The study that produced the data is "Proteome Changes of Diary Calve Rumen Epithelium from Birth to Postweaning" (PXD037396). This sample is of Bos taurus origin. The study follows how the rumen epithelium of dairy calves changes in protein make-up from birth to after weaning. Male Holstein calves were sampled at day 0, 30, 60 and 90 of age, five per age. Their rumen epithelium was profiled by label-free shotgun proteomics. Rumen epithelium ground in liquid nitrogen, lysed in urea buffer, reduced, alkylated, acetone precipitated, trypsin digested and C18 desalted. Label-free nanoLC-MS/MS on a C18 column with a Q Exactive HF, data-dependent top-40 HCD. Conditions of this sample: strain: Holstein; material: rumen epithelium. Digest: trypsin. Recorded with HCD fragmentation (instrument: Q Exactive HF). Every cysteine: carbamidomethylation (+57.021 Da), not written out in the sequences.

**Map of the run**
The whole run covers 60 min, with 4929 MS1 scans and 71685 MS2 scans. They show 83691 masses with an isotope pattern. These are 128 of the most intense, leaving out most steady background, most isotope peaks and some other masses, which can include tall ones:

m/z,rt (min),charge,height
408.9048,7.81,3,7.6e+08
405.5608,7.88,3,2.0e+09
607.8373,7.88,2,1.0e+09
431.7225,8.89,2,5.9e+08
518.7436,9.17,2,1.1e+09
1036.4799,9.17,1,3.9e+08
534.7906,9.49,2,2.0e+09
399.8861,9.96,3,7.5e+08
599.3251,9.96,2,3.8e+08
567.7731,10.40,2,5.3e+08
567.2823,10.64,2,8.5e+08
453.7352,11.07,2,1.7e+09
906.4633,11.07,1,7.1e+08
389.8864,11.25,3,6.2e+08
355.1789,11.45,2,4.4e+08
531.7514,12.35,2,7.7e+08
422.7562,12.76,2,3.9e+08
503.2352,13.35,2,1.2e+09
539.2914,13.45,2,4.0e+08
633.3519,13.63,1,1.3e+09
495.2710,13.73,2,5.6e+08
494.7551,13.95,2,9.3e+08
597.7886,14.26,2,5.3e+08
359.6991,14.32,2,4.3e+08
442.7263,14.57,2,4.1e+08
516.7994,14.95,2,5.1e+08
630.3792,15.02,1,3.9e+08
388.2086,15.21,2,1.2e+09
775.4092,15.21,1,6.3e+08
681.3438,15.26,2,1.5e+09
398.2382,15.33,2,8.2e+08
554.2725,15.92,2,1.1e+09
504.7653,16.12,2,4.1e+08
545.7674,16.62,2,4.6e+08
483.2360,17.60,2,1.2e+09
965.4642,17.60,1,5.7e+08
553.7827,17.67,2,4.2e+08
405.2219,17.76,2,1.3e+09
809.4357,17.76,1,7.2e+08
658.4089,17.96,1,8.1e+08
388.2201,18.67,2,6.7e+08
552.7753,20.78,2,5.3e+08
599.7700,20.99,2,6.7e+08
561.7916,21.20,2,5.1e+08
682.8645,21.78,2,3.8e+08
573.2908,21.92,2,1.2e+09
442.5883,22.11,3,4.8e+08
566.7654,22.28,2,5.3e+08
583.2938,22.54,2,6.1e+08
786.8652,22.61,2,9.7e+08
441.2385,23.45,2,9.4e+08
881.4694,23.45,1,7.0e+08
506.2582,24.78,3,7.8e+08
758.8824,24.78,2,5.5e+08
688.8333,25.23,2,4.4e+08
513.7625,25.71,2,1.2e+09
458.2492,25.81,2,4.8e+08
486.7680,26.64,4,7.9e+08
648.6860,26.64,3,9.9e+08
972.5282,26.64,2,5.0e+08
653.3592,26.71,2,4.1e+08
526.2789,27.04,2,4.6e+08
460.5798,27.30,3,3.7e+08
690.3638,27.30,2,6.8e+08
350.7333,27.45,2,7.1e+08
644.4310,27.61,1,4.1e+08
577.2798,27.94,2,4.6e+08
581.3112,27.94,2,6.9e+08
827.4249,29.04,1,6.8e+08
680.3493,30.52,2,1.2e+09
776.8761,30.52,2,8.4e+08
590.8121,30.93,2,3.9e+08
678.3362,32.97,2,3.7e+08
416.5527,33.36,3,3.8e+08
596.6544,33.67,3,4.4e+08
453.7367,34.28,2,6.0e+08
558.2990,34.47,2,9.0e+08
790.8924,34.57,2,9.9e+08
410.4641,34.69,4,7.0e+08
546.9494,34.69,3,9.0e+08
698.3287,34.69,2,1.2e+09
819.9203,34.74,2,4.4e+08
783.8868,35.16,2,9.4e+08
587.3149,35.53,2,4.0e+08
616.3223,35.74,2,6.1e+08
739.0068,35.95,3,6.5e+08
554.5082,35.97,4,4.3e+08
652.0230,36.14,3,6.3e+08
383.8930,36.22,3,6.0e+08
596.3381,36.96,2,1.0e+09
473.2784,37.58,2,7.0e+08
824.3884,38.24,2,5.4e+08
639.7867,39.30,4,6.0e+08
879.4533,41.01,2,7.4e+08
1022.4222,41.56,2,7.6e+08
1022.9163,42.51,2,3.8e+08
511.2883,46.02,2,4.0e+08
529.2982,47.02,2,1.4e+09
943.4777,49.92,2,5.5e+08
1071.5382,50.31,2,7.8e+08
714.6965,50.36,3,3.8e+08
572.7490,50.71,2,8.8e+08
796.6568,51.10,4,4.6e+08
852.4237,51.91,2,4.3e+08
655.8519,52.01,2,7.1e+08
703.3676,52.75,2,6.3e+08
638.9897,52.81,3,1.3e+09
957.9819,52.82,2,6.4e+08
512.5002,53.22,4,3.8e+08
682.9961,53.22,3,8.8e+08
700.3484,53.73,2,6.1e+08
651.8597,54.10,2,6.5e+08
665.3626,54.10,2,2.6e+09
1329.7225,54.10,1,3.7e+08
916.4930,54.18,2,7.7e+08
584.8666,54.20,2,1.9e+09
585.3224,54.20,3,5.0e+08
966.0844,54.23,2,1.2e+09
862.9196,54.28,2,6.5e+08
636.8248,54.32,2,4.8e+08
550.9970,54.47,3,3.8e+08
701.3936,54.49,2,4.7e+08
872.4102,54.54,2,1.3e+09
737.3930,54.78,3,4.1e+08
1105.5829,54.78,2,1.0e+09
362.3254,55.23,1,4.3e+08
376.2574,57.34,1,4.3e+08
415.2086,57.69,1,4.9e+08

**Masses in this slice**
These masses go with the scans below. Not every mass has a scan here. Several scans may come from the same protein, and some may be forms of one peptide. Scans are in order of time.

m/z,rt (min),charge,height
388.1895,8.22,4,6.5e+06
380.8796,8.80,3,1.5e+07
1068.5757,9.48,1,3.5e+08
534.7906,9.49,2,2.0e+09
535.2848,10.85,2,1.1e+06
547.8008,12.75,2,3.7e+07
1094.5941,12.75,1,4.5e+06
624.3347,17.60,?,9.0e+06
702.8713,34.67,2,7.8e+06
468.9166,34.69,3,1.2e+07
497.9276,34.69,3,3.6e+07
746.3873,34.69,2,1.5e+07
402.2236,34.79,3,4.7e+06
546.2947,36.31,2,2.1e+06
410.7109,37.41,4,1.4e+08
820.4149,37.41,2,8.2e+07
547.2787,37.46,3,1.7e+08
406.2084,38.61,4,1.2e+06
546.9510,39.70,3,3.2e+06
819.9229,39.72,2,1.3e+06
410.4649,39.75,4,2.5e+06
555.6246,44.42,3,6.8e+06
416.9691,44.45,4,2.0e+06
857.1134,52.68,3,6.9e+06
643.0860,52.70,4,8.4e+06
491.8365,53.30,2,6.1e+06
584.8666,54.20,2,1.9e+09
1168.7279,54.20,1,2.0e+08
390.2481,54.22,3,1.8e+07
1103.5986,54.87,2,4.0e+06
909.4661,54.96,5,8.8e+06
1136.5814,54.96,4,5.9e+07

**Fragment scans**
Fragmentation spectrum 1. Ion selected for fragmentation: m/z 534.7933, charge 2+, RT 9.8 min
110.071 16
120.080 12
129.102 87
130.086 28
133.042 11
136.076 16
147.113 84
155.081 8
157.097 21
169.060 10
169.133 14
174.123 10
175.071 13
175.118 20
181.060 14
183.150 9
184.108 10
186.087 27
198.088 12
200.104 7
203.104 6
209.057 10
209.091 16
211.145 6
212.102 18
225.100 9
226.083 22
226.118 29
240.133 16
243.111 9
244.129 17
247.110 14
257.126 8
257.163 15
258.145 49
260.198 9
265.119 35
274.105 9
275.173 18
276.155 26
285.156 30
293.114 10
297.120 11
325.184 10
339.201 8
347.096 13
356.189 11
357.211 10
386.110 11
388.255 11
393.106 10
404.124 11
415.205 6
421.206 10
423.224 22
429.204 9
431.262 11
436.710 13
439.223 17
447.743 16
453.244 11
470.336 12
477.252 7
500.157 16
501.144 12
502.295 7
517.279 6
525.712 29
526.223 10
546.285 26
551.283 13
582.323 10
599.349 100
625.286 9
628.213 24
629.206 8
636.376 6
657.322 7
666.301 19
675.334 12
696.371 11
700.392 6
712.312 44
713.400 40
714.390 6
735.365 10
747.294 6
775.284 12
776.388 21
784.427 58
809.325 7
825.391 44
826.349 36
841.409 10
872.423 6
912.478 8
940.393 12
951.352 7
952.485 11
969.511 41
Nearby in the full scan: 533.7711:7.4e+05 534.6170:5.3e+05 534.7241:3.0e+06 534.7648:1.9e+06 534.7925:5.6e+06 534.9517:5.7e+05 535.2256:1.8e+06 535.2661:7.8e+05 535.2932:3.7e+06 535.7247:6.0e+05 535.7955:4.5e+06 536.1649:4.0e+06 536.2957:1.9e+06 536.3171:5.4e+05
Top candidate: VGQANPNLQK
Probability: 99%
Protein: Carbonic anhydrase 1 (CA1, Q1LZA1)
Peak annotations: 129.10 -> a2 | 130.09 -> y1-NH3 | 147.11 -> y1 | 157.10 -> b2 | 257.13 -> int GQA | 257.16 -> a3 | 258.15 -> y2-NH3 | 275.17 -> y2 | 285.16 -> b3 | 325.18 -> int PNL | 356.19 -> b4 | 388.26 -> y3 | 453.24 -> int PNLQ | 502.30 -> y4 | 582.32 -> y5-NH3 | 599.35 -> y5 | 696.37 -> y6-NH3 | 713.40 -> y6 | 784.43 -> y7 | 912.48 -> y8 | 952.49 -> y9-NH3 | 969.51 -> y9

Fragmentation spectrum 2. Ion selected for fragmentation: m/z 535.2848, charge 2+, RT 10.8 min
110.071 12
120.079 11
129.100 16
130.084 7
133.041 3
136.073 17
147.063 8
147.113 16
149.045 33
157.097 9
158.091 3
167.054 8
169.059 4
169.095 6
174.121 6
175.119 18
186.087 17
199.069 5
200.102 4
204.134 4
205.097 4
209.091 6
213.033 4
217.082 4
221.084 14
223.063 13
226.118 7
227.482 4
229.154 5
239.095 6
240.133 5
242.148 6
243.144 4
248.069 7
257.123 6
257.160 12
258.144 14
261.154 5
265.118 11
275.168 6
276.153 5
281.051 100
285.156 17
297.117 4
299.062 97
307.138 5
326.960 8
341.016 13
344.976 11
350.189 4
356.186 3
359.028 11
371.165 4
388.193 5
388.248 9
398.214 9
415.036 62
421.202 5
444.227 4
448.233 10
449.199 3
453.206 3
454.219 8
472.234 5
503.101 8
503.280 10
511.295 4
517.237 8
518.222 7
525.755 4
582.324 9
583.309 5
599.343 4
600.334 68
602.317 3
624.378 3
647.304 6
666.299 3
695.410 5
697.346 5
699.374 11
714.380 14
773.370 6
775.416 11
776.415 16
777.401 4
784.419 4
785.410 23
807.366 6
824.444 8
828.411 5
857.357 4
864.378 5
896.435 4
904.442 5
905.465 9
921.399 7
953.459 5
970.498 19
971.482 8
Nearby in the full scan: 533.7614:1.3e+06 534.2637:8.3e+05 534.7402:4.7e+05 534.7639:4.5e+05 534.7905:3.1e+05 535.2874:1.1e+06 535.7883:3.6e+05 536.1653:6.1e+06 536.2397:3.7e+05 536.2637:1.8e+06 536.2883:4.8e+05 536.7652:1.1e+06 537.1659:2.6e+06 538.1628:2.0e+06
Relative to scan 1, this peptide measures about 0.98 Da heavier. The peaks in common include scan 1's b2, b3, b4, y1, y2 and y3. Shifted by that mass: that scan's y4 to 503.28, y5 to 600.33, y6 to 714.38, y7 to 785.41, y9 to 970.50.
Top candidate: VGQANPN(deam)LQK
Probability: 95%
Protein: Carbonic anhydrase 1 (CA1, Q1LZA1)
Peak annotations: 129.10 -> a2 | 130.08 -> y1-NH3 | 147.11 -> y1 | 157.10 -> b2 | 257.12 -> int GQA | 257.16 -> a3 | 258.14 -> y2-NH3 | 275.17 -> y2 | 285.16 -> b3 | 356.19 -> b4 | 371.17 -> int GQAN | 388.25 -> y3 | 453.21 -> b5-NH3 | 503.28 -> y4 | 583.31 -> y5-NH3 | 600.33 -> y5 | 697.35 -> y6-NH3 | 714.38 -> y6 | 777.40 -> b8-H2O | 785.41 -> y7 | 896.44 -> y8-NH3 | 905.47 -> b9-H2O | 953.46 -> y9-NH3 | 970.50 -> y9

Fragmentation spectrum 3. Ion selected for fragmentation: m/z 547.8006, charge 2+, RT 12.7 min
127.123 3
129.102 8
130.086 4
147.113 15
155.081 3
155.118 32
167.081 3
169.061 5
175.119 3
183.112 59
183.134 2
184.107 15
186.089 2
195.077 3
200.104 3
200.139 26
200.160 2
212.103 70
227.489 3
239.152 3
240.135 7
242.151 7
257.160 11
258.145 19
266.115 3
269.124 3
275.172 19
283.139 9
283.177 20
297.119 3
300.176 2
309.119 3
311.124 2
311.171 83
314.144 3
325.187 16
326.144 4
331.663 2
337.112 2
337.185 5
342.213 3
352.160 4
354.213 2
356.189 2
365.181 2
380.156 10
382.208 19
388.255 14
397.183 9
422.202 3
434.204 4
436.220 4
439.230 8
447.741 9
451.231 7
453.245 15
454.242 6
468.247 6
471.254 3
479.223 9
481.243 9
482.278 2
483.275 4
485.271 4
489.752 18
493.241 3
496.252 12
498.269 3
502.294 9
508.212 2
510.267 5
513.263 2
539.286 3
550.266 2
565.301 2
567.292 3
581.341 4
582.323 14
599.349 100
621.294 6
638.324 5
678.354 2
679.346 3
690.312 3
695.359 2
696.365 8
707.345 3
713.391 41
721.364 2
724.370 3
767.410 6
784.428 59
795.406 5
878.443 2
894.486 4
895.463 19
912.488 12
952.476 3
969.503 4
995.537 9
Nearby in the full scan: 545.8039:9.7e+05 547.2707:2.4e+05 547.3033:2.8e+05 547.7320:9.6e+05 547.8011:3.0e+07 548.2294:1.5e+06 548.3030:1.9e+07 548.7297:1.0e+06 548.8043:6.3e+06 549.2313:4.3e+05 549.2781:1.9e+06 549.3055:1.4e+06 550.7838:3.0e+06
Compared with scan 1, the neutral mass is about 26.01 Da heavier. The peaks in common include that scan's y2, y3, y4, y5, y6, y7, y8 and y9. Moved by the same mass: scan 1's b2 to 183.11, b3 to 311.17, b4 to 382.21.
Top candidate: (+26)-VGQANPNLQK
Probability: 90%
Protein: Carbonic anhydrase 1 (CA1, Q1LZA1)
Peak annotations: 129.10 -> y1-H2O | 130.09 -> y1-NH3 | 147.11 -> y1 | 155.12 -> a2 | 183.11 -> b2 | 184.11 -> int NP-CO | 186.09 -> int GQ | 200.10 -> int QA | 212.10 -> int NP | 242.15 -> int LQ | 257.16 -> y2-H2O | 258.15 -> y2-NH3 | 275.17 -> y2 | 283.14 -> int ANP | 283.18 -> a3 | 300.18 -> y5(2+) | 311.17 -> b3 | 314.14 -> int QAN | 325.19 -> int PNL | 326.14 -> int NPN | 354.21 -> a4 | 356.19 -> int NLQ | 365.18 -> b4-NH3 | 382.21 -> b4 | 388.26 -> y3 | 397.18 -> int ANPN | 439.23 -> int NPNL | 453.25 -> int PNLQ | 479.22 -> b5-NH3 | 485.27 -> y4-NH3 | 496.25 -> b5 | 502.29 -> y4 | 539.29 -> prec-NH3(2+) | 582.32 -> y5-NH3 | 599.35 -> y5 | 679.35 -> a7 | 690.31 -> b7-NH3 | 696.37 -> y6-NH3 | 707.35 -> b7 | 713.39 -> y6 | 767.41 -> y7-NH3 | 784.43 -> y7 | 895.46 -> y8-NH3 | 912.49 -> y8 | 952.48 -> y9-NH3 | 969.50 -> y9

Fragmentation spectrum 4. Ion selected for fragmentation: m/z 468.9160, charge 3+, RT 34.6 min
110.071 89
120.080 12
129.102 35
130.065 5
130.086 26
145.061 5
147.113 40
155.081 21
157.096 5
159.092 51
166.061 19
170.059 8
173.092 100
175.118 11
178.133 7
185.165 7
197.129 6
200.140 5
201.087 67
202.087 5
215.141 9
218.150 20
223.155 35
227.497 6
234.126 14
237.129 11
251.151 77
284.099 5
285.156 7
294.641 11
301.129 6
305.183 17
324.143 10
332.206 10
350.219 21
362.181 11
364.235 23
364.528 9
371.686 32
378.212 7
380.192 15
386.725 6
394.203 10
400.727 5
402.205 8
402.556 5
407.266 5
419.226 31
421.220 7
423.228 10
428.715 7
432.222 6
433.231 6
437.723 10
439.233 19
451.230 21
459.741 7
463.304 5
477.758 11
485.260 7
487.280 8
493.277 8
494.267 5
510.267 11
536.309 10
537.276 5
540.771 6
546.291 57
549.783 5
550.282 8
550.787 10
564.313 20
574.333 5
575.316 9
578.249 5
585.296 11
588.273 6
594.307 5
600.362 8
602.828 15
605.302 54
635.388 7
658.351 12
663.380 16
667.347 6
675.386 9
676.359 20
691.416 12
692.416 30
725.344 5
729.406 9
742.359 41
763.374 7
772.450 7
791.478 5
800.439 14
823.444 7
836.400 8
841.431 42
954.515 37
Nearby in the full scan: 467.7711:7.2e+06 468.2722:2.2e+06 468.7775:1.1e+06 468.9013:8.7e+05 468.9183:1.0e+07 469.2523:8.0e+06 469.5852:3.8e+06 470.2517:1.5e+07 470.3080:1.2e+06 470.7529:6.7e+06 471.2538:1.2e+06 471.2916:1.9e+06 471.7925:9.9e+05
Top candidate: AELHLVHWNSAK
Probability: 99%
Protein: Carbonic anhydrase 1 (CA1, Q1LZA1)
Peak annotations: 110.07 -> imm(H) | 129.10 -> y1-H2O | 130.09 -> y1-NH3 | 147.11 -> y1 | 159.09 -> imm(W) | 173.09 -> a2 | 200.14 -> y2-H2O | 201.09 -> b2 | 218.15 -> y2 | 223.16 -> int LH-CO | 251.15 -> int LH | 294.64 -> y5-NH3(2+) | 301.13 -> int WN | 305.18 -> y3 | 324.14 -> int HW | 350.22 -> int HLV | 362.18 -> int ELH-H2O | 364.24 -> int LHL | 364.53 -> y9(3+) | 371.69 -> y6(2+) | 380.19 -> int ELH | 400.73 -> b7(2+) | 402.21 -> y4-NH3 | 419.23 -> y4 | 421.22 -> y7(2+) | 451.23 -> b4 | 463.30 -> int LHLV | 477.76 -> y8(2+) | 487.28 -> int HLVH | 493.28 -> int ELHL | 546.29 -> y9(2+) | 550.79 -> b9(2+) | 564.31 -> b5 | 585.30 -> b10-H2O(2+) | 588.27 -> y5-NH3 | 594.31 -> b10(2+) | 602.83 -> y10(2+) | 605.30 -> y5 | 635.39 -> a6 | 658.35 -> y11-H2O(2+) | 663.38 -> b6 | 667.35 -> y11(2+) | 725.34 -> y6-NH3 | 742.36 -> y6 | 772.45 -> a7 | 800.44 -> b7 | 841.43 -> y7 | 954.52 -> y8

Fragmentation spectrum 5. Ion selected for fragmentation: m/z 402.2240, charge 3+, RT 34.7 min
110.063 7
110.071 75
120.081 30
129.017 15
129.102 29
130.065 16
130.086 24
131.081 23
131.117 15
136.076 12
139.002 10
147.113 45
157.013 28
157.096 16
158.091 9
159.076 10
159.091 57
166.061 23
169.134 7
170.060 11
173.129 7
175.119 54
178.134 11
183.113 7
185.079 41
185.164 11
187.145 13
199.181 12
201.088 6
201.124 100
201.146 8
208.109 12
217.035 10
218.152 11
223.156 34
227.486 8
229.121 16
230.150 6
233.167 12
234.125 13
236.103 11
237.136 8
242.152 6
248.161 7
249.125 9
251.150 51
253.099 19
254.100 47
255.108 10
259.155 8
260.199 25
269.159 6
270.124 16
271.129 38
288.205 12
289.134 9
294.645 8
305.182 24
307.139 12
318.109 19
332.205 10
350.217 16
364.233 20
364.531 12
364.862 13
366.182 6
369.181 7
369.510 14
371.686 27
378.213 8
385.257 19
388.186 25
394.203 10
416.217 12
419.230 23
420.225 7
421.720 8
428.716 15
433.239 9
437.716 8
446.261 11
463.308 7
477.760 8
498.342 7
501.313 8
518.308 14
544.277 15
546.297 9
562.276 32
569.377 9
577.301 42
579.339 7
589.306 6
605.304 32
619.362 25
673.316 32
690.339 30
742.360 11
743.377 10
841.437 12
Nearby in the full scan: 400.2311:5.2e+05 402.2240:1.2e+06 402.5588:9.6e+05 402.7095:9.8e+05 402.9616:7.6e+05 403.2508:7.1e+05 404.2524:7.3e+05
Against scan 4, the neutral mass is about 200.08 Da lighter. Shared peaks include that scan's y4, y5, y6, y6(2+), y7, y8(2+), y9(2+) and y9(3+). Moved by the same mass: that scan's b4 to 251.15 (b2 here), b5 to 364.23 (b3 here), b6 to 463.31 (b4 here).
Top candidate: LHLVHWNSAK
Probability: 99%
Protein: Carbonic anhydrase 1 (CA1, Q1LZA1)
Peak annotations: 110.07 -> imm(H) | 129.10 -> y1-H2O | 130.09 -> y1-NH3 | 147.11 -> y1 | 159.09 -> imm(W) | 201.12 -> y2-NH3 | 218.15 -> y2 | 223.16 -> a2 | 251.15 -> b2 | 294.65 -> y5-NH3(2+) | 305.18 -> y3 | 350.22 -> int HLV | 364.23 -> b3 | 364.53 -> y9(3+) | 364.86 -> y9(3+) M+1 | 371.69 -> y6(2+) | 419.23 -> y4 | 463.31 -> b4 | 477.76 -> y8(2+) | 546.30 -> y9(2+) | 605.30 -> y5 | 742.36 -> y6 | 841.44 -> y7

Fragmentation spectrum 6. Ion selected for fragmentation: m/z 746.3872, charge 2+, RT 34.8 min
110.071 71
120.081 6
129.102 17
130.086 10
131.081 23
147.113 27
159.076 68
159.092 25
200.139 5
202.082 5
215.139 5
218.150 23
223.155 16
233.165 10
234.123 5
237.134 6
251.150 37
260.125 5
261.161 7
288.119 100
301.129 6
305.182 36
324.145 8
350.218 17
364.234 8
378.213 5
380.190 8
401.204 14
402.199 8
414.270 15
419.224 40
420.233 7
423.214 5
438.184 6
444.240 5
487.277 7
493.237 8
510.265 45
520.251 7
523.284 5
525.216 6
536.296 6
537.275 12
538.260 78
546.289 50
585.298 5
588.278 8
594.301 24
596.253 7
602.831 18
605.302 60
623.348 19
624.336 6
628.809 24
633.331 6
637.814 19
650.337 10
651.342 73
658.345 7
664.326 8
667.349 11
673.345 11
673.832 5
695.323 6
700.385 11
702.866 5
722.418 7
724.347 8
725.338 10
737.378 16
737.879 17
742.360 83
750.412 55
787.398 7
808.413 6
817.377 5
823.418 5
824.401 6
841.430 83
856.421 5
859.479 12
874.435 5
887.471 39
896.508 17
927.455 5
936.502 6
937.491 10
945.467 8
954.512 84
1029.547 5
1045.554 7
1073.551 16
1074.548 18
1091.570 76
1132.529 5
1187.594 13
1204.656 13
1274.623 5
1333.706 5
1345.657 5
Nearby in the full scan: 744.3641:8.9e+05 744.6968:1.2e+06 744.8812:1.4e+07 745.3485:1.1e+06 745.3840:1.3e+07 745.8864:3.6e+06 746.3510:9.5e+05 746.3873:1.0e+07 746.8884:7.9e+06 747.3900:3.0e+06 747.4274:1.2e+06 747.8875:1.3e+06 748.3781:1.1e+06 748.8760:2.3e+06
Compared with scan 4, the neutral mass is about 87.03 Da heavier. The two peak together, so the shorter may have broken off the longer in the ion source. Recurring here: that scan's y4, y5, y6, y7, y8, y9(2+), y10(2+) and y11(2+). Moved by the same mass: scan 4's b2 to 288.12 (b3 here), b4 to 538.26 (b5 here), b5 to 651.34 (b6 here), b6 to 750.41 (b7 here), b7 to 887.47 (b8 here).
Top candidate: SAELHLVHWNSAK
Probability: 99%
Protein: Carbonic anhydrase 1 (CA1, Q1LZA1)
Peak annotations: 110.07 -> imm(H) | 129.10 -> y1-H2O | 130.09 -> y1-NH3 | 131.08 -> a2 | 147.11 -> y1 | 159.08 -> b2 | 159.09 -> imm(W) | 200.14 -> y2-H2O | 202.08 -> int NS | 218.15 -> y2 | 223.16 -> int LH-CO | 237.13 -> int VH | 251.15 -> int LH | 260.13 -> a3 | 288.12 -> b3 | 301.13 -> int WN | 305.18 -> y3 | 324.15 -> int HW | 350.22 -> int HLV | 364.23 -> int LHL | 380.19 -> int ELH | 401.20 -> b4 | 402.20 -> y4-NH3 | 419.22 -> y4 | 423.21 -> int VHW | 438.18 -> int HWN | 444.24 -> b8(2+) | 487.28 -> int HLVH | 510.27 -> a5 | 520.25 -> b5-H2O | 525.22 -> int HWNS | 536.30 -> int LVHW | 537.28 -> b9(2+) | 538.26 -> b5 | 546.29 -> y9(2+) | 585.30 -> b10-H2O(2+) | 588.28 -> y5-NH3 | 594.30 -> b10(2+) | 602.83 -> y10(2+) | 605.30 -> y5 | 623.35 -> a6 | 628.81 -> b11-H2O(2+) | 633.33 -> b6-H2O | 637.81 -> b11(2+) | 651.34 -> b6 | 658.35 -> y11-H2O(2+) | 664.33 -> b12-H2O(2+) | 667.35 -> y11(2+) | 702.87 -> y12(2+) | 722.42 -> a7 | 724.35 -> y6-H2O | 725.34 -> y6-NH3 | 737.38 -> prec-H2O(2+) | 737.88 -> prec-NH3(2+) | 742.36 -> y6 | 750.41 -> b7 | 823.42 -> y7-H2O | 824.40 -> y7-NH3 | 841.43 -> y7 | 859.48 -> a8 | 887.47 -> b8 | 936.50 -> y8-H2O | 937.49 -> y8-NH3 | 954.51 -> y8 | 1045.55 -> a9 | 1073.55 -> b9 | 1074.55 -> y9-NH3 | 1091.57 -> y9 | 1187.59 -> b10 | 1204.66 -> y10 | 1274.62 -> b11 | 1333.71 -> y11 | 1345.66 -> b12

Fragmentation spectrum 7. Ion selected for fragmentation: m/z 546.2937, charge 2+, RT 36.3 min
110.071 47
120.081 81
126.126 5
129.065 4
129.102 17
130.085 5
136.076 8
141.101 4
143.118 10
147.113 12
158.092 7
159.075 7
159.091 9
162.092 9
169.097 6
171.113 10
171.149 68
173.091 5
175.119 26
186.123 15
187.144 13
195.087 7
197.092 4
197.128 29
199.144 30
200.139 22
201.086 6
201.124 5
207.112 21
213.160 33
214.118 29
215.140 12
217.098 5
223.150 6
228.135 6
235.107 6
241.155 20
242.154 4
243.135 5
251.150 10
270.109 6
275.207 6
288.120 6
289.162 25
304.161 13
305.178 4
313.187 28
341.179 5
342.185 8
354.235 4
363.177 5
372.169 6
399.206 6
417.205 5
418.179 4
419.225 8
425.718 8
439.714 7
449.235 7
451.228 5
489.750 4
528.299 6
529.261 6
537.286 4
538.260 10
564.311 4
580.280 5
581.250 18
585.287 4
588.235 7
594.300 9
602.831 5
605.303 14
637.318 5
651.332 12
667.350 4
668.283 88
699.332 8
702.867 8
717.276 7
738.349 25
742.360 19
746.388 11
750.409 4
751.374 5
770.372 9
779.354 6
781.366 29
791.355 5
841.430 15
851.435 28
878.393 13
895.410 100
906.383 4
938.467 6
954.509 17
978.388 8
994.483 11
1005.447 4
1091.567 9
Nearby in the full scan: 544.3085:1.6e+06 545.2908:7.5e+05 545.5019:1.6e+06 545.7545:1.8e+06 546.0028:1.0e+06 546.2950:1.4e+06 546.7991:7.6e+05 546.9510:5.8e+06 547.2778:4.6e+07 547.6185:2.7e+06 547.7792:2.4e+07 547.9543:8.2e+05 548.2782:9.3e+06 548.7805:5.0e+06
Against scan 5, this peptide measures about 113.08 Da lighter. The peaks in common include scan 5's y1, y3, y4, y5, y6 and y7. Shifted by that mass: scan 5's b3 to 251.15 (b2 here).
Top candidate: HLVHWNSAK
Probability: 90%
Protein: Carbonic anhydrase 1 (CA1, Q1LZA1)
Peak annotations: 110.07 -> imm(H) | 129.10 -> y1-H2O | 130.09 -> y1-NH3 | 147.11 -> y1 | 159.09 -> imm(W) | 200.14 -> y2-H2O | 201.12 -> y2-NH3 | 251.15 -> b2 | 305.18 -> y3 | 419.23 -> y4 | 537.29 -> prec-H2O(2+) | 605.30 -> y5 | 742.36 -> y6 | 770.37 -> b6-NH3 | 841.43 -> y7 | 954.51 -> y8 | 1091.57 -> prec

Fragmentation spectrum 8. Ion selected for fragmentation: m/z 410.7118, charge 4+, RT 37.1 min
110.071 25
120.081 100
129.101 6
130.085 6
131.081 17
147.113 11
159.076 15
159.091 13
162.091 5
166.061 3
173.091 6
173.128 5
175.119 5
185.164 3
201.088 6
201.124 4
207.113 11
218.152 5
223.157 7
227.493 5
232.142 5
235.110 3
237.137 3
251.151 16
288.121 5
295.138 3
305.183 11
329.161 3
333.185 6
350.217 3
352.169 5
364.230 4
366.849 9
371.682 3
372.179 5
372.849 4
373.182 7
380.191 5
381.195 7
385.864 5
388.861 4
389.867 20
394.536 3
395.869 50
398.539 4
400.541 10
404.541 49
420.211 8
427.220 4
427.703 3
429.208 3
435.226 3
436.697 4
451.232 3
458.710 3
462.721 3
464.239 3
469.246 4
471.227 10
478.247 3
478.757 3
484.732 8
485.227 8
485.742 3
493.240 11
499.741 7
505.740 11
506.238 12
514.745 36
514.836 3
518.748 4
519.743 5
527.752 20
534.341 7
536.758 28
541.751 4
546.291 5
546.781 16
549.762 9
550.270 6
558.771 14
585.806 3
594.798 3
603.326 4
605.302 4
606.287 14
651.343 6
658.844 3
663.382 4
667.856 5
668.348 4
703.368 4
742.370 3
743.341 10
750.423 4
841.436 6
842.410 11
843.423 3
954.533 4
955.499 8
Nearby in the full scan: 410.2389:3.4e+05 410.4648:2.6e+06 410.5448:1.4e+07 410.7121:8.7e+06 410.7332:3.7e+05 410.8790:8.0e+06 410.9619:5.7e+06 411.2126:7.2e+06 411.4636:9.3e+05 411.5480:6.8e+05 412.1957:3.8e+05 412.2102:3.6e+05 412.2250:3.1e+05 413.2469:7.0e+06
Against scan 6, this peptide measures about 148.06 Da heavier. The peaks in common include that scan's y1, y2 and y3.
Top candidate: FSAELHLVHWN(deam)SAK
Probability: 99%
Protein: Carbonic anhydrase 1 (CA1, Q1LZA1)
Peak annotations: 110.07 -> imm(H) | 120.08 -> imm(F) | 129.10 -> y1-H2O | 130.09 -> y1-NH3 | 147.11 -> y1 | 159.09 -> imm(W) | 201.12 -> y2-NH3 | 207.11 -> a2 | 218.15 -> y2 | 235.11 -> b2 | 288.12 -> int SAE | 295.14 -> y5-NH3(2+) | 305.18 -> y3 | 350.22 -> int HLV | 372.18 -> y6(2+) | 380.19 -> int ELH | 420.21 -> y4 | 451.23 -> int AELH | 469.25 -> y12(3+) | 478.25 -> y8(2+) | 546.78 -> y9(2+) | 603.33 -> y10(2+) | 606.29 -> y5 | 658.84 -> y11-H2O(2+) | 667.86 -> y11(2+) | 703.37 -> y12(2+) | 743.34 -> y6 | 842.41 -> y7 | 955.50 -> y8

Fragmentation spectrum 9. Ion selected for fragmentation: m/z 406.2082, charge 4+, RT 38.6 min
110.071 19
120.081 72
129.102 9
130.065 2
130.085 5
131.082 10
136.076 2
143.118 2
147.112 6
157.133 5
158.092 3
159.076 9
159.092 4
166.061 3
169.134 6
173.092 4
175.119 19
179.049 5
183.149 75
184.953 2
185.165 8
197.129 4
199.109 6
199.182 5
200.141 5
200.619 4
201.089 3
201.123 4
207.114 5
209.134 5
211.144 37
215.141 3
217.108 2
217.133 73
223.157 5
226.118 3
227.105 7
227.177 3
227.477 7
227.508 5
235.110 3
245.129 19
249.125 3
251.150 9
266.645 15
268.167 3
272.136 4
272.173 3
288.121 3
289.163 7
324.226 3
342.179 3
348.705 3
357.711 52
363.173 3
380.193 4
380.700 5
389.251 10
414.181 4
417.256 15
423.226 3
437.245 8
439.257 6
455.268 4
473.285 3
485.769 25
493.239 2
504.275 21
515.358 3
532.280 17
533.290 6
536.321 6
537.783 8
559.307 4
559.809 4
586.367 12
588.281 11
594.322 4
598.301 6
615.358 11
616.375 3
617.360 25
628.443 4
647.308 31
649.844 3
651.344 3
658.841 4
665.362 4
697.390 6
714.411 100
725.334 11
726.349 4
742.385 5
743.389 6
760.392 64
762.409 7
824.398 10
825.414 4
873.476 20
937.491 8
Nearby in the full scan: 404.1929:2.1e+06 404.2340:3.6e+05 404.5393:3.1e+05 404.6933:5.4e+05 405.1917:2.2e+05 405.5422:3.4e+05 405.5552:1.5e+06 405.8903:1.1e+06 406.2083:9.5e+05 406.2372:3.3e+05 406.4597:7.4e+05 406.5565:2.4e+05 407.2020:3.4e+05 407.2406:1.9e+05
Compared with scan 8, this peptide measures about 18.01 Da lighter. Shared peaks include that scan's b2 and y1. Moved by the same mass, divided by the ion's charge: scan 8's y5 to 588.28, y6 to 725.33, y6(2+) to 363.17, y7 to 824.40, y8 to 937.49.
Top candidate: FSAELHLVHWN(-nh3)SAK
Probability: 70%
Protein: Carbonic anhydrase 1 (CA1, Q1LZA1), if the peptide is right
Peak annotations: 110.07 -> imm(H) | 120.08 -> imm(F) | 129.10 -> y1-H2O | 130.09 -> y1-NH3 | 147.11 -> y1 | 159.09 -> imm(W) | 200.14 -> y2-H2O | 201.12 -> y2-NH3 | 207.11 -> a2 | 235.11 -> b2 | 363.17 -> y6(2+) | 537.78 -> y9(2+) | 588.28 -> y5 | 594.32 -> y10(2+) | 649.84 -> y11-H2O(2+) | 658.84 -> y11(2+) | 725.33 -> y6 | 824.40 -> y7 | 937.49 -> y8

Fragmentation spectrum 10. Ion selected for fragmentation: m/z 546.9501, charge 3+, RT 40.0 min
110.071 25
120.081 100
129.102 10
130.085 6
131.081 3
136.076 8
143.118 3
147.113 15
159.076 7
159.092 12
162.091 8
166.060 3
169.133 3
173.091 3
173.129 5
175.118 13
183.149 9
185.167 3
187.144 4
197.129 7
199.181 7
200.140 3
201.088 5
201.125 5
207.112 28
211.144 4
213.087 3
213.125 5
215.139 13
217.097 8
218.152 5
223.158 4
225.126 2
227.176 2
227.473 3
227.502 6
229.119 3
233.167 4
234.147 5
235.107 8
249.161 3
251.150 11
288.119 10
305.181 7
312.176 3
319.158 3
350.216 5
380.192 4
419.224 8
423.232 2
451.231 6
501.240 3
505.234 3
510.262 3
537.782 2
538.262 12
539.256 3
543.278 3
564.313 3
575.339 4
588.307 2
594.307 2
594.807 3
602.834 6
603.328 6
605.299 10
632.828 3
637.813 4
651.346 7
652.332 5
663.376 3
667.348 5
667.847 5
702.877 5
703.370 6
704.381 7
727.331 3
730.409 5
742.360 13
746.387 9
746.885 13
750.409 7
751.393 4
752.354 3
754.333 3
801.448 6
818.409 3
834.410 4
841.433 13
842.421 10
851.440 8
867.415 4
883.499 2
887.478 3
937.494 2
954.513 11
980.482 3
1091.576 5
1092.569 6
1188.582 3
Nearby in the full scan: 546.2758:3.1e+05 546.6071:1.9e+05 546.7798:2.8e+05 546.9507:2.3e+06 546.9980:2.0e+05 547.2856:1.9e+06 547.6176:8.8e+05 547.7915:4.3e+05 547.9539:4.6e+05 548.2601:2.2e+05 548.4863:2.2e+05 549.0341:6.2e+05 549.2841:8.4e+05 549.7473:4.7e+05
Compared with scan 8, the neutral mass is about 0.99 Da lighter. The peaks in common include that scan's b2, y1, y2 and y3. Moved by the same mass: that scan's y4 to 419.22, y5 to 605.30, y6 to 742.36, y7 to 841.43, y8 to 954.51.
Top candidate: FSAELHLVHWNSAK
Probability: 99%
Protein: Carbonic anhydrase 1 (CA1, Q1LZA1)
Peak annotations: 110.07 -> imm(H) | 120.08 -> imm(F) | 129.10 -> y1-H2O | 130.09 -> y1-NH3 | 131.08 -> int SA-CO | 147.11 -> y1 | 159.08 -> int SA | 159.09 -> imm(W) | 173.09 -> int AE-CO | 200.14 -> y2-H2O | 201.09 -> int AE | 201.13 -> y2-NH3 | 207.11 -> a2 | 217.10 -> b2-H2O | 218.15 -> y2 | 235.11 -> b2 | 251.15 -> int LH | 288.12 -> int SAE | 305.18 -> y3 | 350.22 -> int HLV | 380.19 -> int ELH | 419.22 -> y4 | 451.23 -> int AELH | 537.78 -> y9-NH3(2+) | 602.83 -> y10(2+) | 605.30 -> y5 | 667.35 -> y11(2+) | 667.85 -> b11(2+) | 702.88 -> y12(2+) | 742.36 -> y6 | 746.39 -> y13(2+) | 746.89 -> y13(2+) M+1 | 841.43 -> y7 | 937.49 -> y8-NH3 | 954.51 -> y8 | 1091.58 -> y9 | 1092.57 -> y9 M+1

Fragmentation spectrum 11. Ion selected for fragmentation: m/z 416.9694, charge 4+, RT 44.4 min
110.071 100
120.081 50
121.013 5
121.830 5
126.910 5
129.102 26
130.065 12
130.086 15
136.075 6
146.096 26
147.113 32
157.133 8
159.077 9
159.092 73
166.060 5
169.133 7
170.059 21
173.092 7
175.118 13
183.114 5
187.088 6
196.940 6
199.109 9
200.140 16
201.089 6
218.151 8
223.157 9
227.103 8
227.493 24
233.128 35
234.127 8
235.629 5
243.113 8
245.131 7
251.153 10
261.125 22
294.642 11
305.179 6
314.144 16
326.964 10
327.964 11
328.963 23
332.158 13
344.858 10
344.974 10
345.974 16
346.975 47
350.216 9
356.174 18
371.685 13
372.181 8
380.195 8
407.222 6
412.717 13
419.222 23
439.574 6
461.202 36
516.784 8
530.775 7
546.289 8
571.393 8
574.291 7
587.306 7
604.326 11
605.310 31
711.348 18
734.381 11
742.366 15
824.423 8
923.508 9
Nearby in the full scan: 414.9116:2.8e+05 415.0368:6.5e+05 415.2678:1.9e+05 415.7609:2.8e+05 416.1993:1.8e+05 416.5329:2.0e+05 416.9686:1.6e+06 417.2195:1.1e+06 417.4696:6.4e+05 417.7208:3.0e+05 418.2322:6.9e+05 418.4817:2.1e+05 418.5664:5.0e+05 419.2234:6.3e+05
Against scan 10, the neutral mass is about 26.02 Da heavier. Shared peaks include scan 10's y1, y2, y3, y4, y5 and y6. Shifted by that mass: that scan's b2 to 261.13.
Top candidate: (+26)-FSAELHLVHWNSAK
Probability: 85%
Protein: Carbonic anhydrase 1 (CA1, Q1LZA1)
Peak annotations: 110.07 -> imm(H) | 120.08 -> imm(F) | 129.10 -> y1-H2O | 130.09 -> y1-NH3 | 146.10 -> a1 | 147.11 -> y1 | 159.08 -> int SA | 159.09 -> imm(W) | 200.14 -> y2-H2O | 218.15 -> y2 | 233.13 -> a2 | 243.11 -> b2-H2O | 261.13 -> b2 | 294.64 -> y5-NH3(2+) | 305.18 -> y3 | 314.14 -> b3-H2O | 332.16 -> b3 | 350.22 -> int HLV | 356.17 -> b6(2+) | 371.69 -> y6(2+) | 380.20 -> int ELH | 412.72 -> b7(2+) | 419.22 -> y4 | 461.20 -> b4 | 530.78 -> b9(2+) | 546.29 -> y9(2+) | 574.29 -> b5 | 605.31 -> y5 | 711.35 -> b6 | 742.37 -> y6 | 824.42 -> b7 | 923.51 -> b8

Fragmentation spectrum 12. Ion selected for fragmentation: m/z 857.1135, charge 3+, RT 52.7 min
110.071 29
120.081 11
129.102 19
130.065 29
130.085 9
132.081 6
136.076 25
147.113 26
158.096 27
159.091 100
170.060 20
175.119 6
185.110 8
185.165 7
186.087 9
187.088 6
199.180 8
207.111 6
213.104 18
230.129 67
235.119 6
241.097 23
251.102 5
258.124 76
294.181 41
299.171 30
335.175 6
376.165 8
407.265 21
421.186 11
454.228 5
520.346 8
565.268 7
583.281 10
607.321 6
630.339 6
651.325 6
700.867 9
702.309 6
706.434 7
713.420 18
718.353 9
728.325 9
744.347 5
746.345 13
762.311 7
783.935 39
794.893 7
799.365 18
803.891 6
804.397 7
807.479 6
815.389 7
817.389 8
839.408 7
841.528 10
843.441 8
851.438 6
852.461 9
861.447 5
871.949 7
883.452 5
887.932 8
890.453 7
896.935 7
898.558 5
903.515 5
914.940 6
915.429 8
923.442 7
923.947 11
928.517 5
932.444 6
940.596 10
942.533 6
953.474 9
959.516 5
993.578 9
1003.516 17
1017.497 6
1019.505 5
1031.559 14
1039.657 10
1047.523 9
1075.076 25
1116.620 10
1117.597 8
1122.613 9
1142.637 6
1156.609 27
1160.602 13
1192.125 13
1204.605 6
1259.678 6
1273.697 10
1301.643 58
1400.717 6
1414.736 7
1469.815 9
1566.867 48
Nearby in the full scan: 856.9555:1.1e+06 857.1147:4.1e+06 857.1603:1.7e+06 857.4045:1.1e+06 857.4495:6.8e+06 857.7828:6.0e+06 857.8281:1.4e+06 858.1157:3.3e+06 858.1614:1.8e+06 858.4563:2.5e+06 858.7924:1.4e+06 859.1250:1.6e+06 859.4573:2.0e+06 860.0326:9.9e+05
Top candidate: WAYSGSLTHPPLHESVTWIIFK
Probability: 99%
Protein: Carbonic anhydrase 1 (CA1, Q1LZA1)
Peak annotations: 110.07 -> imm(H) | 120.08 -> imm(F) | 129.10 -> y1-H2O | 130.09 -> y1-NH3 | 136.08 -> imm(Y) | 147.11 -> y1 | 159.09 -> imm(W) | 230.13 -> a2 | 235.12 -> int HP | 251.10 -> int YS | 258.12 -> b2 | 294.18 -> y2 | 407.27 -> y3 | 421.19 -> b3 | 520.35 -> y4 | 630.34 -> y10(2+) | 706.43 -> y5 | 783.94 -> y13(2+) | 807.48 -> y6 | 851.44 -> prec-NH3(3+) | 852.46 -> y14(2+) | 923.44 -> b17-H2O(2+) | 923.95 -> b17-H2O(2+) M+1 | 932.44 -> b17(2+) | 993.58 -> y8 | 1031.56 -> y18(2+) | 1075.08 -> y19(2+) | 1122.61 -> y9 | 1156.61 -> y20(2+) | 1192.13 -> y21(2+) | 1259.68 -> y10 | 1469.82 -> y12 | 1566.87 -> y13

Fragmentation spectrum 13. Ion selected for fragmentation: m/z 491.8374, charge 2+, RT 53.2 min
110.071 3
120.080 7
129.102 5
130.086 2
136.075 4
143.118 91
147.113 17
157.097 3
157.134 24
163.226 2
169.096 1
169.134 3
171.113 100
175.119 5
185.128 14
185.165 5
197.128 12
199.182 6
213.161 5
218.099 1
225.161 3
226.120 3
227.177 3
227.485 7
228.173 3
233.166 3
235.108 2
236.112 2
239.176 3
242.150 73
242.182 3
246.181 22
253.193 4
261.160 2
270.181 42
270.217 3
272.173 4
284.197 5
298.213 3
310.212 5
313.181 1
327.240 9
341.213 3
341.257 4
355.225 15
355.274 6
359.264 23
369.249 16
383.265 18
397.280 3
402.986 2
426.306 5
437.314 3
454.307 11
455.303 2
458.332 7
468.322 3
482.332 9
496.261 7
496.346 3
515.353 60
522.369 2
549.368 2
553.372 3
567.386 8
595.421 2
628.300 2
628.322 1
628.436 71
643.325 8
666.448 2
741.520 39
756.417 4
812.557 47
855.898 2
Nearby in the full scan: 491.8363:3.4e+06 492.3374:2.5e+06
Top candidate: GLALIGVLVK
Probability: 99%
Protein: Carbonic anhydrase 1 (CA1, Q1LZA1)
Peak annotations: 129.10 -> y1-H2O | 130.09 -> y1-NH3 | 143.12 -> a2 | 147.11 -> y1 | 157.10 -> int GV | 157.13 -> int LA-CO | 171.11 -> b2 | 185.13 -> int LA | 185.17 -> int VL-CO | 213.16 -> int VL | 242.15 -> b3 | 246.18 -> y2 | 270.18 -> int IGV | 284.20 -> int LIG | 298.21 -> int LAL | 341.26 -> y3-H2O | 359.26 -> y3 | 369.25 -> int GVLV | 383.27 -> int LIGV | 458.33 -> y4 | 468.32 -> b5 | 515.35 -> y5 | 628.44 -> y6 | 741.52 -> y7 | 812.56 -> y8

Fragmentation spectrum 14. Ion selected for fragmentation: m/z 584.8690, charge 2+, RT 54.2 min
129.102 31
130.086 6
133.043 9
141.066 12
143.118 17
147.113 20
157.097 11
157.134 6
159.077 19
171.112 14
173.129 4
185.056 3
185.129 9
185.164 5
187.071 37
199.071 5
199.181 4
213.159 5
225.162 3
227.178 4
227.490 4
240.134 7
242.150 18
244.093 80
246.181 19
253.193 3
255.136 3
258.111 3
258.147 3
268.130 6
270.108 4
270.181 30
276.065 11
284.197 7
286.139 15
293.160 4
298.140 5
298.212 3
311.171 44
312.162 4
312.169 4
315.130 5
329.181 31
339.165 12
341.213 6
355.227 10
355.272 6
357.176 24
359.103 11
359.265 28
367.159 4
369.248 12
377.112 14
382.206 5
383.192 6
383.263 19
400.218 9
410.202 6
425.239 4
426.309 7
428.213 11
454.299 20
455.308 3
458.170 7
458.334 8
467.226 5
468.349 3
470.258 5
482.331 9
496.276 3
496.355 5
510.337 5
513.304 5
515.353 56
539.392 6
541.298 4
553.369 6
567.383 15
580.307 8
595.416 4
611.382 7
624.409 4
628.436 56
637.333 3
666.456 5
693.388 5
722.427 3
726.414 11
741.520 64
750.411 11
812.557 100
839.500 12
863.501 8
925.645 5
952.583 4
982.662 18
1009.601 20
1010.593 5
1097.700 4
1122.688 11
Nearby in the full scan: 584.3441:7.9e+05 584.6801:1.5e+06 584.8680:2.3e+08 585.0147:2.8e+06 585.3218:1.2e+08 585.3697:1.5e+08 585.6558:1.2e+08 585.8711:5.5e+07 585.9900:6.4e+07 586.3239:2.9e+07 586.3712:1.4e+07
Against scan 13, this peptide measures about 186.06 Da heavier. The peaks in common include that scan's y1, y2, y3, y4, y5, y6, y7 and y8. Shifted by that mass: scan 13's b2 to 357.18 (b4 here), b3 to 428.21 (b5 here).
Top candidate: ADGLALIGVLVK
Probability: 99%
Protein: Carbonic anhydrase 1 (CA1, Q1LZA1)
Peak annotations: 129.10 -> y1-H2O | 130.09 -> y1-NH3 | 143.12 -> int GL-CO | 147.11 -> y1 | 157.13 -> int LA-CO | 159.08 -> a2 | 171.11 -> int GL | 185.13 -> int LA | 185.16 -> int VL-CO | 187.07 -> b2 | 213.16 -> int VL | 242.15 -> int GLA | 244.09 -> b3 | 246.18 -> y2 | 270.18 -> int IGV | 284.20 -> int LIG | 286.14 -> int DGL | 298.21 -> int LAL | 329.18 -> a4 | 339.17 -> b4-H2O | 357.18 -> b4 | 359.27 -> y3 | 369.25 -> int GVLV | 383.26 -> int LIGV | 400.22 -> a5 | 410.20 -> b5-H2O | 428.21 -> b5 | 458.33 -> y4 | 513.30 -> a6 | 515.35 -> y5 | 541.30 -> b6 | 628.44 -> y6 | 693.39 -> b8-H2O | 741.52 -> y7 | 812.56 -> y8 | 925.65 -> y9 | 982.66 -> y10 | 1097.70 -> y11
Further peaks fit a co-eluting peptide: GVCDTVLGLLDTHLIK, charge 3, m/z 585.32; its peaks: 157.10 -> b2 | 510.34 -> y4 | 726.41 -> y6 | 839.50 -> y7 | 952.58 -> y8 | 1009.60 -> y9 | 1122.69 -> y10

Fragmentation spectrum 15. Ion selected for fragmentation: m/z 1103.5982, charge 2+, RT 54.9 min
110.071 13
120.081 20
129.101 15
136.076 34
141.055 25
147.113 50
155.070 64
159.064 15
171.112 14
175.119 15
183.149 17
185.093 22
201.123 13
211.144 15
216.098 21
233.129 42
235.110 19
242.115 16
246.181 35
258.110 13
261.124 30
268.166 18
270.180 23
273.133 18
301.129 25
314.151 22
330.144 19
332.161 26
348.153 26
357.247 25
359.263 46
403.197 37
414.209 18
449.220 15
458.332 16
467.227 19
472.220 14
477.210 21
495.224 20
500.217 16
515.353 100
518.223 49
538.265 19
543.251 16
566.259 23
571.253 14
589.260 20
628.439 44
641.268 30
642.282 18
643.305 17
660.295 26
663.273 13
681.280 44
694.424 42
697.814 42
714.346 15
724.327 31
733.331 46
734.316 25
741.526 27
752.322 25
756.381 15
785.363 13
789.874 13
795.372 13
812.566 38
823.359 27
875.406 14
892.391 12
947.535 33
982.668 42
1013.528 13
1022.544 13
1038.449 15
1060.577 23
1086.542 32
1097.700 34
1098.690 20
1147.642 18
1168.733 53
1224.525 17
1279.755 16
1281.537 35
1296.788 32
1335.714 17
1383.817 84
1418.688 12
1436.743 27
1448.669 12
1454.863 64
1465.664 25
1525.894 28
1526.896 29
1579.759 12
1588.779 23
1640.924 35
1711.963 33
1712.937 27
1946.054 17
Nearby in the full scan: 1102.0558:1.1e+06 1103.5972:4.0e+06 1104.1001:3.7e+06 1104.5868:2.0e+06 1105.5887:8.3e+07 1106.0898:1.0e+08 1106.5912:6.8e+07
Relative to scan 14, this peptide measures about 1037.46 Da heavier. The peaks in common include that scan's y3, y4, y5, y6, y7, y8, y10 and y11. Moved by the same mass: scan 14's b2 to 1224.53 (b12 here), b3 to 1281.54 (b13 here), b5 to 1465.66 (b15 here).
Top candidate: YPSFADAASQADGLALIGVLVK
Probability: 75%
Other candidates: PYSFADAASQADGLALIGVLVK (prob. 25%)
These differ by one swap of neighbours.
Protein: Carbonic anhydrase 1 (CA1, Q1LZA1), if the peptide is right
Peak annotations (top candidate): 120.08 -> imm(F) | 129.10 -> y1-H2O | 136.08 -> imm(Y) | 147.11 -> y1 | 171.11 -> int GL | 185.09 -> int PS | 216.10 -> int SQ | 233.13 -> a2 | 235.11 -> int SF | 246.18 -> y2 | 258.11 -> int ADA | 261.12 -> b2 | 270.18 -> int IGV | 314.15 -> int PSF-H2O | 330.14 -> b3-H2O | 332.16 -> int PSF | 348.15 -> b3 | 359.26 -> y3 | 403.20 -> int PSFA | 458.33 -> y4 | 467.23 -> a4 | 477.21 -> b4-H2O | 495.22 -> b4 | 515.35 -> y5 | 518.22 -> int PSFAD | 538.27 -> a5 | 566.26 -> b5 | 589.26 -> int PSFADA | 628.44 -> y6 | 663.27 -> b6-H2O | 681.28 -> b6 | 724.33 -> a7 | 734.32 -> b7-H2O | 741.53 -> y7 | 752.32 -> b7 | 795.37 -> a8 | 812.57 -> y8 | 823.36 -> b8 | 892.39 -> b9-H2O | 982.67 -> y10 | 1013.53 -> y21-NH3(2+) | 1038.45 -> b10 | 1097.70 -> y11 | 1168.73 -> y12 | 1224.53 -> b12 | 1279.76 -> y13-NH3 | 1281.54 -> b13 | 1296.79 -> y13 | 1383.82 -> y14 | 1454.86 -> y15 | 1465.66 -> b15 | 1525.89 -> y16 | 1526.90 -> y16 M+1 | 1640.92 -> y17 | 1711.96 -> y18 | 1946.05 -> y20

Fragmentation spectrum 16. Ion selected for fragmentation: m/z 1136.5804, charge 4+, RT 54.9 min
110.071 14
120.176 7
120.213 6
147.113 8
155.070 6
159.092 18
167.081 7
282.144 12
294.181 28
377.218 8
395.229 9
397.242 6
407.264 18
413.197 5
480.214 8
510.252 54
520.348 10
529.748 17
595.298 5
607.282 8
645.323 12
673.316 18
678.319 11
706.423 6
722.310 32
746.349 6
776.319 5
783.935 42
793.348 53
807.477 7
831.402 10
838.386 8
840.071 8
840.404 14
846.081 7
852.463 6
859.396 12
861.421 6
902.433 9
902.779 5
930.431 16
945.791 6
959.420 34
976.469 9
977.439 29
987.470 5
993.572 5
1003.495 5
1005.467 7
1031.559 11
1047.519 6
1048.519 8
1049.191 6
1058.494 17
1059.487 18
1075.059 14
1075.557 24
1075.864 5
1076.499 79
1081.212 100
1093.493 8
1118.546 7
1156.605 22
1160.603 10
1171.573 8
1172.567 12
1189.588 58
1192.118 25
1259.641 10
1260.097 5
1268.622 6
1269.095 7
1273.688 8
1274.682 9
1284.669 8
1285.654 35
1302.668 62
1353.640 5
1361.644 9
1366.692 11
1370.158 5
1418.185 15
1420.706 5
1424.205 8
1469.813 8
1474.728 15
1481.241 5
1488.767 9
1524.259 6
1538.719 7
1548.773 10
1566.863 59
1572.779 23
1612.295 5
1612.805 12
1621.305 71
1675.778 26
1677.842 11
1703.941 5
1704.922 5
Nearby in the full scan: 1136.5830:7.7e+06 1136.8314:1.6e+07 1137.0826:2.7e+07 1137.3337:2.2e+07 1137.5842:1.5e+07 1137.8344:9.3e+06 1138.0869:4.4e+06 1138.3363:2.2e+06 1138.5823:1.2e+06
Relative to scan 12, this peptide measures about 1973.97 Da heavier. Shared peaks include scan 12's y12, y13, y13(2+), y14(2+), y18(2+), y19(2+), y20(2+) and y21(2+).
Top candidate: APFTNFDPSVLLPPSLDYWAYSGSLTHPPLHESVTWIIFK
Probability: 99%
Protein: Carbonic anhydrase 1 (CA1, Q1LZA1)
Peak annotations: 110.07 -> imm(H) | 147.11 -> y1 | 159.09 -> imm(W) | 282.14 -> int PPS | 294.18 -> y2 | 395.23 -> y6-H2O(2+) | 397.24 -> int PSVL | 407.26 -> y3 | 510.25 -> int PPSLD | 520.35 -> y4 | 607.28 -> int PFTNF | 673.32 -> int PPSLDY | 678.32 -> b6 | 706.42 -> y5 | 722.31 -> int PFTNFD | 776.32 -> b7-NH3 | 783.94 -> y13(2+) | 793.35 -> b7 | 807.48 -> y6 | 852.46 -> y14(2+) | 959.42 -> b9-H2O | 977.44 -> b9 | 993.57 -> y8 | 1031.56 -> y18(2+) | 1058.49 -> b10-H2O | 1059.49 -> b10-NH3 | 1075.06 -> y19(2+) | 1075.56 -> y19(2+) M+1 | 1076.50 -> b10 | 1081.21 -> y28(3+) | 1156.61 -> y20(2+) | 1171.57 -> b11-H2O | 1172.57 -> b11-NH3 | 1189.59 -> b11 | 1192.12 -> y21(2+) | 1284.67 -> b12-H2O | 1285.65 -> b12-NH3 | 1302.67 -> b12 | 1366.69 -> y23(2+) | 1424.21 -> y24(2+) | 1469.81 -> y12 | 1524.26 -> y26(2+) | 1566.86 -> y13 | 1572.78 -> y27(2+) | 1612.30 -> y28-H2O(2+) | 1612.81 -> y28-NH3(2+) | 1621.31 -> y28(2+) | 1677.84 -> y29(2+) | 1703.94 -> y14

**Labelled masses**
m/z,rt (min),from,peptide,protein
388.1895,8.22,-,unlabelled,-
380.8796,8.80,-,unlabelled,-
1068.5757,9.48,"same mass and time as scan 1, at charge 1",VGQANPNLQK,CA1
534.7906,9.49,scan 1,VGQANPNLQK,CA1
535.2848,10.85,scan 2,VGQANPN(deam)LQK,CA1
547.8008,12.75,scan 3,(+26)-VGQANPNLQK,CA1
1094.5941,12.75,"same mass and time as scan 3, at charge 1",(+26)-VGQANPNLQK,CA1
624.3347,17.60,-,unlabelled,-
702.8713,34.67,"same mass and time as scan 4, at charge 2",AELHLVHWNSAK,CA1
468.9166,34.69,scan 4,AELHLVHWNSAK,CA1
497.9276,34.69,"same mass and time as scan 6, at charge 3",SAELHLVHWNSAK,CA1
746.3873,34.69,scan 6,SAELHLVHWNSAK,CA1
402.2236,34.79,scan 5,LHLVHWNSAK,CA1
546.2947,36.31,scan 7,HLVHWNSAK,CA1
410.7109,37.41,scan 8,FSAELHLVHWN(deam)SAK,CA1
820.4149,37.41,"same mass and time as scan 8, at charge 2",FSAELHLVHWN(deam)SAK,CA1
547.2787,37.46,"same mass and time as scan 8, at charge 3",FSAELHLVHWN(deam)SAK,CA1
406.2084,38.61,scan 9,FSAELHLVHWN(-nh3)SAK (uncertain),"CA1, if the peptide is right"
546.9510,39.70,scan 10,FSAELHLVHWNSAK,CA1
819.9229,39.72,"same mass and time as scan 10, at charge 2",FSAELHLVHWNSAK,CA1
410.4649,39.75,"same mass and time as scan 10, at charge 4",FSAELHLVHWNSAK,CA1
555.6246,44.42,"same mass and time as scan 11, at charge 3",(+26)-FSAELHLVHWNSAK,CA1
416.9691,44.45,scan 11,(+26)-FSAELHLVHWNSAK,CA1
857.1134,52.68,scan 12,WAYSGSLTHPPLHESVTWIIFK,CA1
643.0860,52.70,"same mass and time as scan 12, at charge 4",WAYSGSLTHPPLHESVTWIIFK,CA1
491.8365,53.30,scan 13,GLALIGVLVK,CA1
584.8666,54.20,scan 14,ADGLALIGVLVK,CA1
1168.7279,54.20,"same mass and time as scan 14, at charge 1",ADGLALIGVLVK,CA1
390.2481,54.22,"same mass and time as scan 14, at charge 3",ADGLALIGVLVK,CA1
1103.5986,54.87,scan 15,YPSFADAASQADGLALIGVLVK (uncertain),"CA1, if the peptide is right"
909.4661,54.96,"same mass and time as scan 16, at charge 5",APFTNFDPSVLLPPSLDYWAYSGSLTHPPLHESVTWIIFK,CA1
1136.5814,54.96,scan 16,APFTNFDPSVLLPPSLDYWAYSGSLTHPPLHESVTWIIFK,CA1

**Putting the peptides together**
- Scans 1, 2, 3, 4, 5, 6, 7, 8, 10, 11, 12, 13, 14 and 16: 10 peptides of Carbonic anhydrase 1 (CA1, Q1LZA1). These scans cover residues 115-128, 139-160 and 175-214 of its 261 residues. Scans 9 and 15 may belong here too.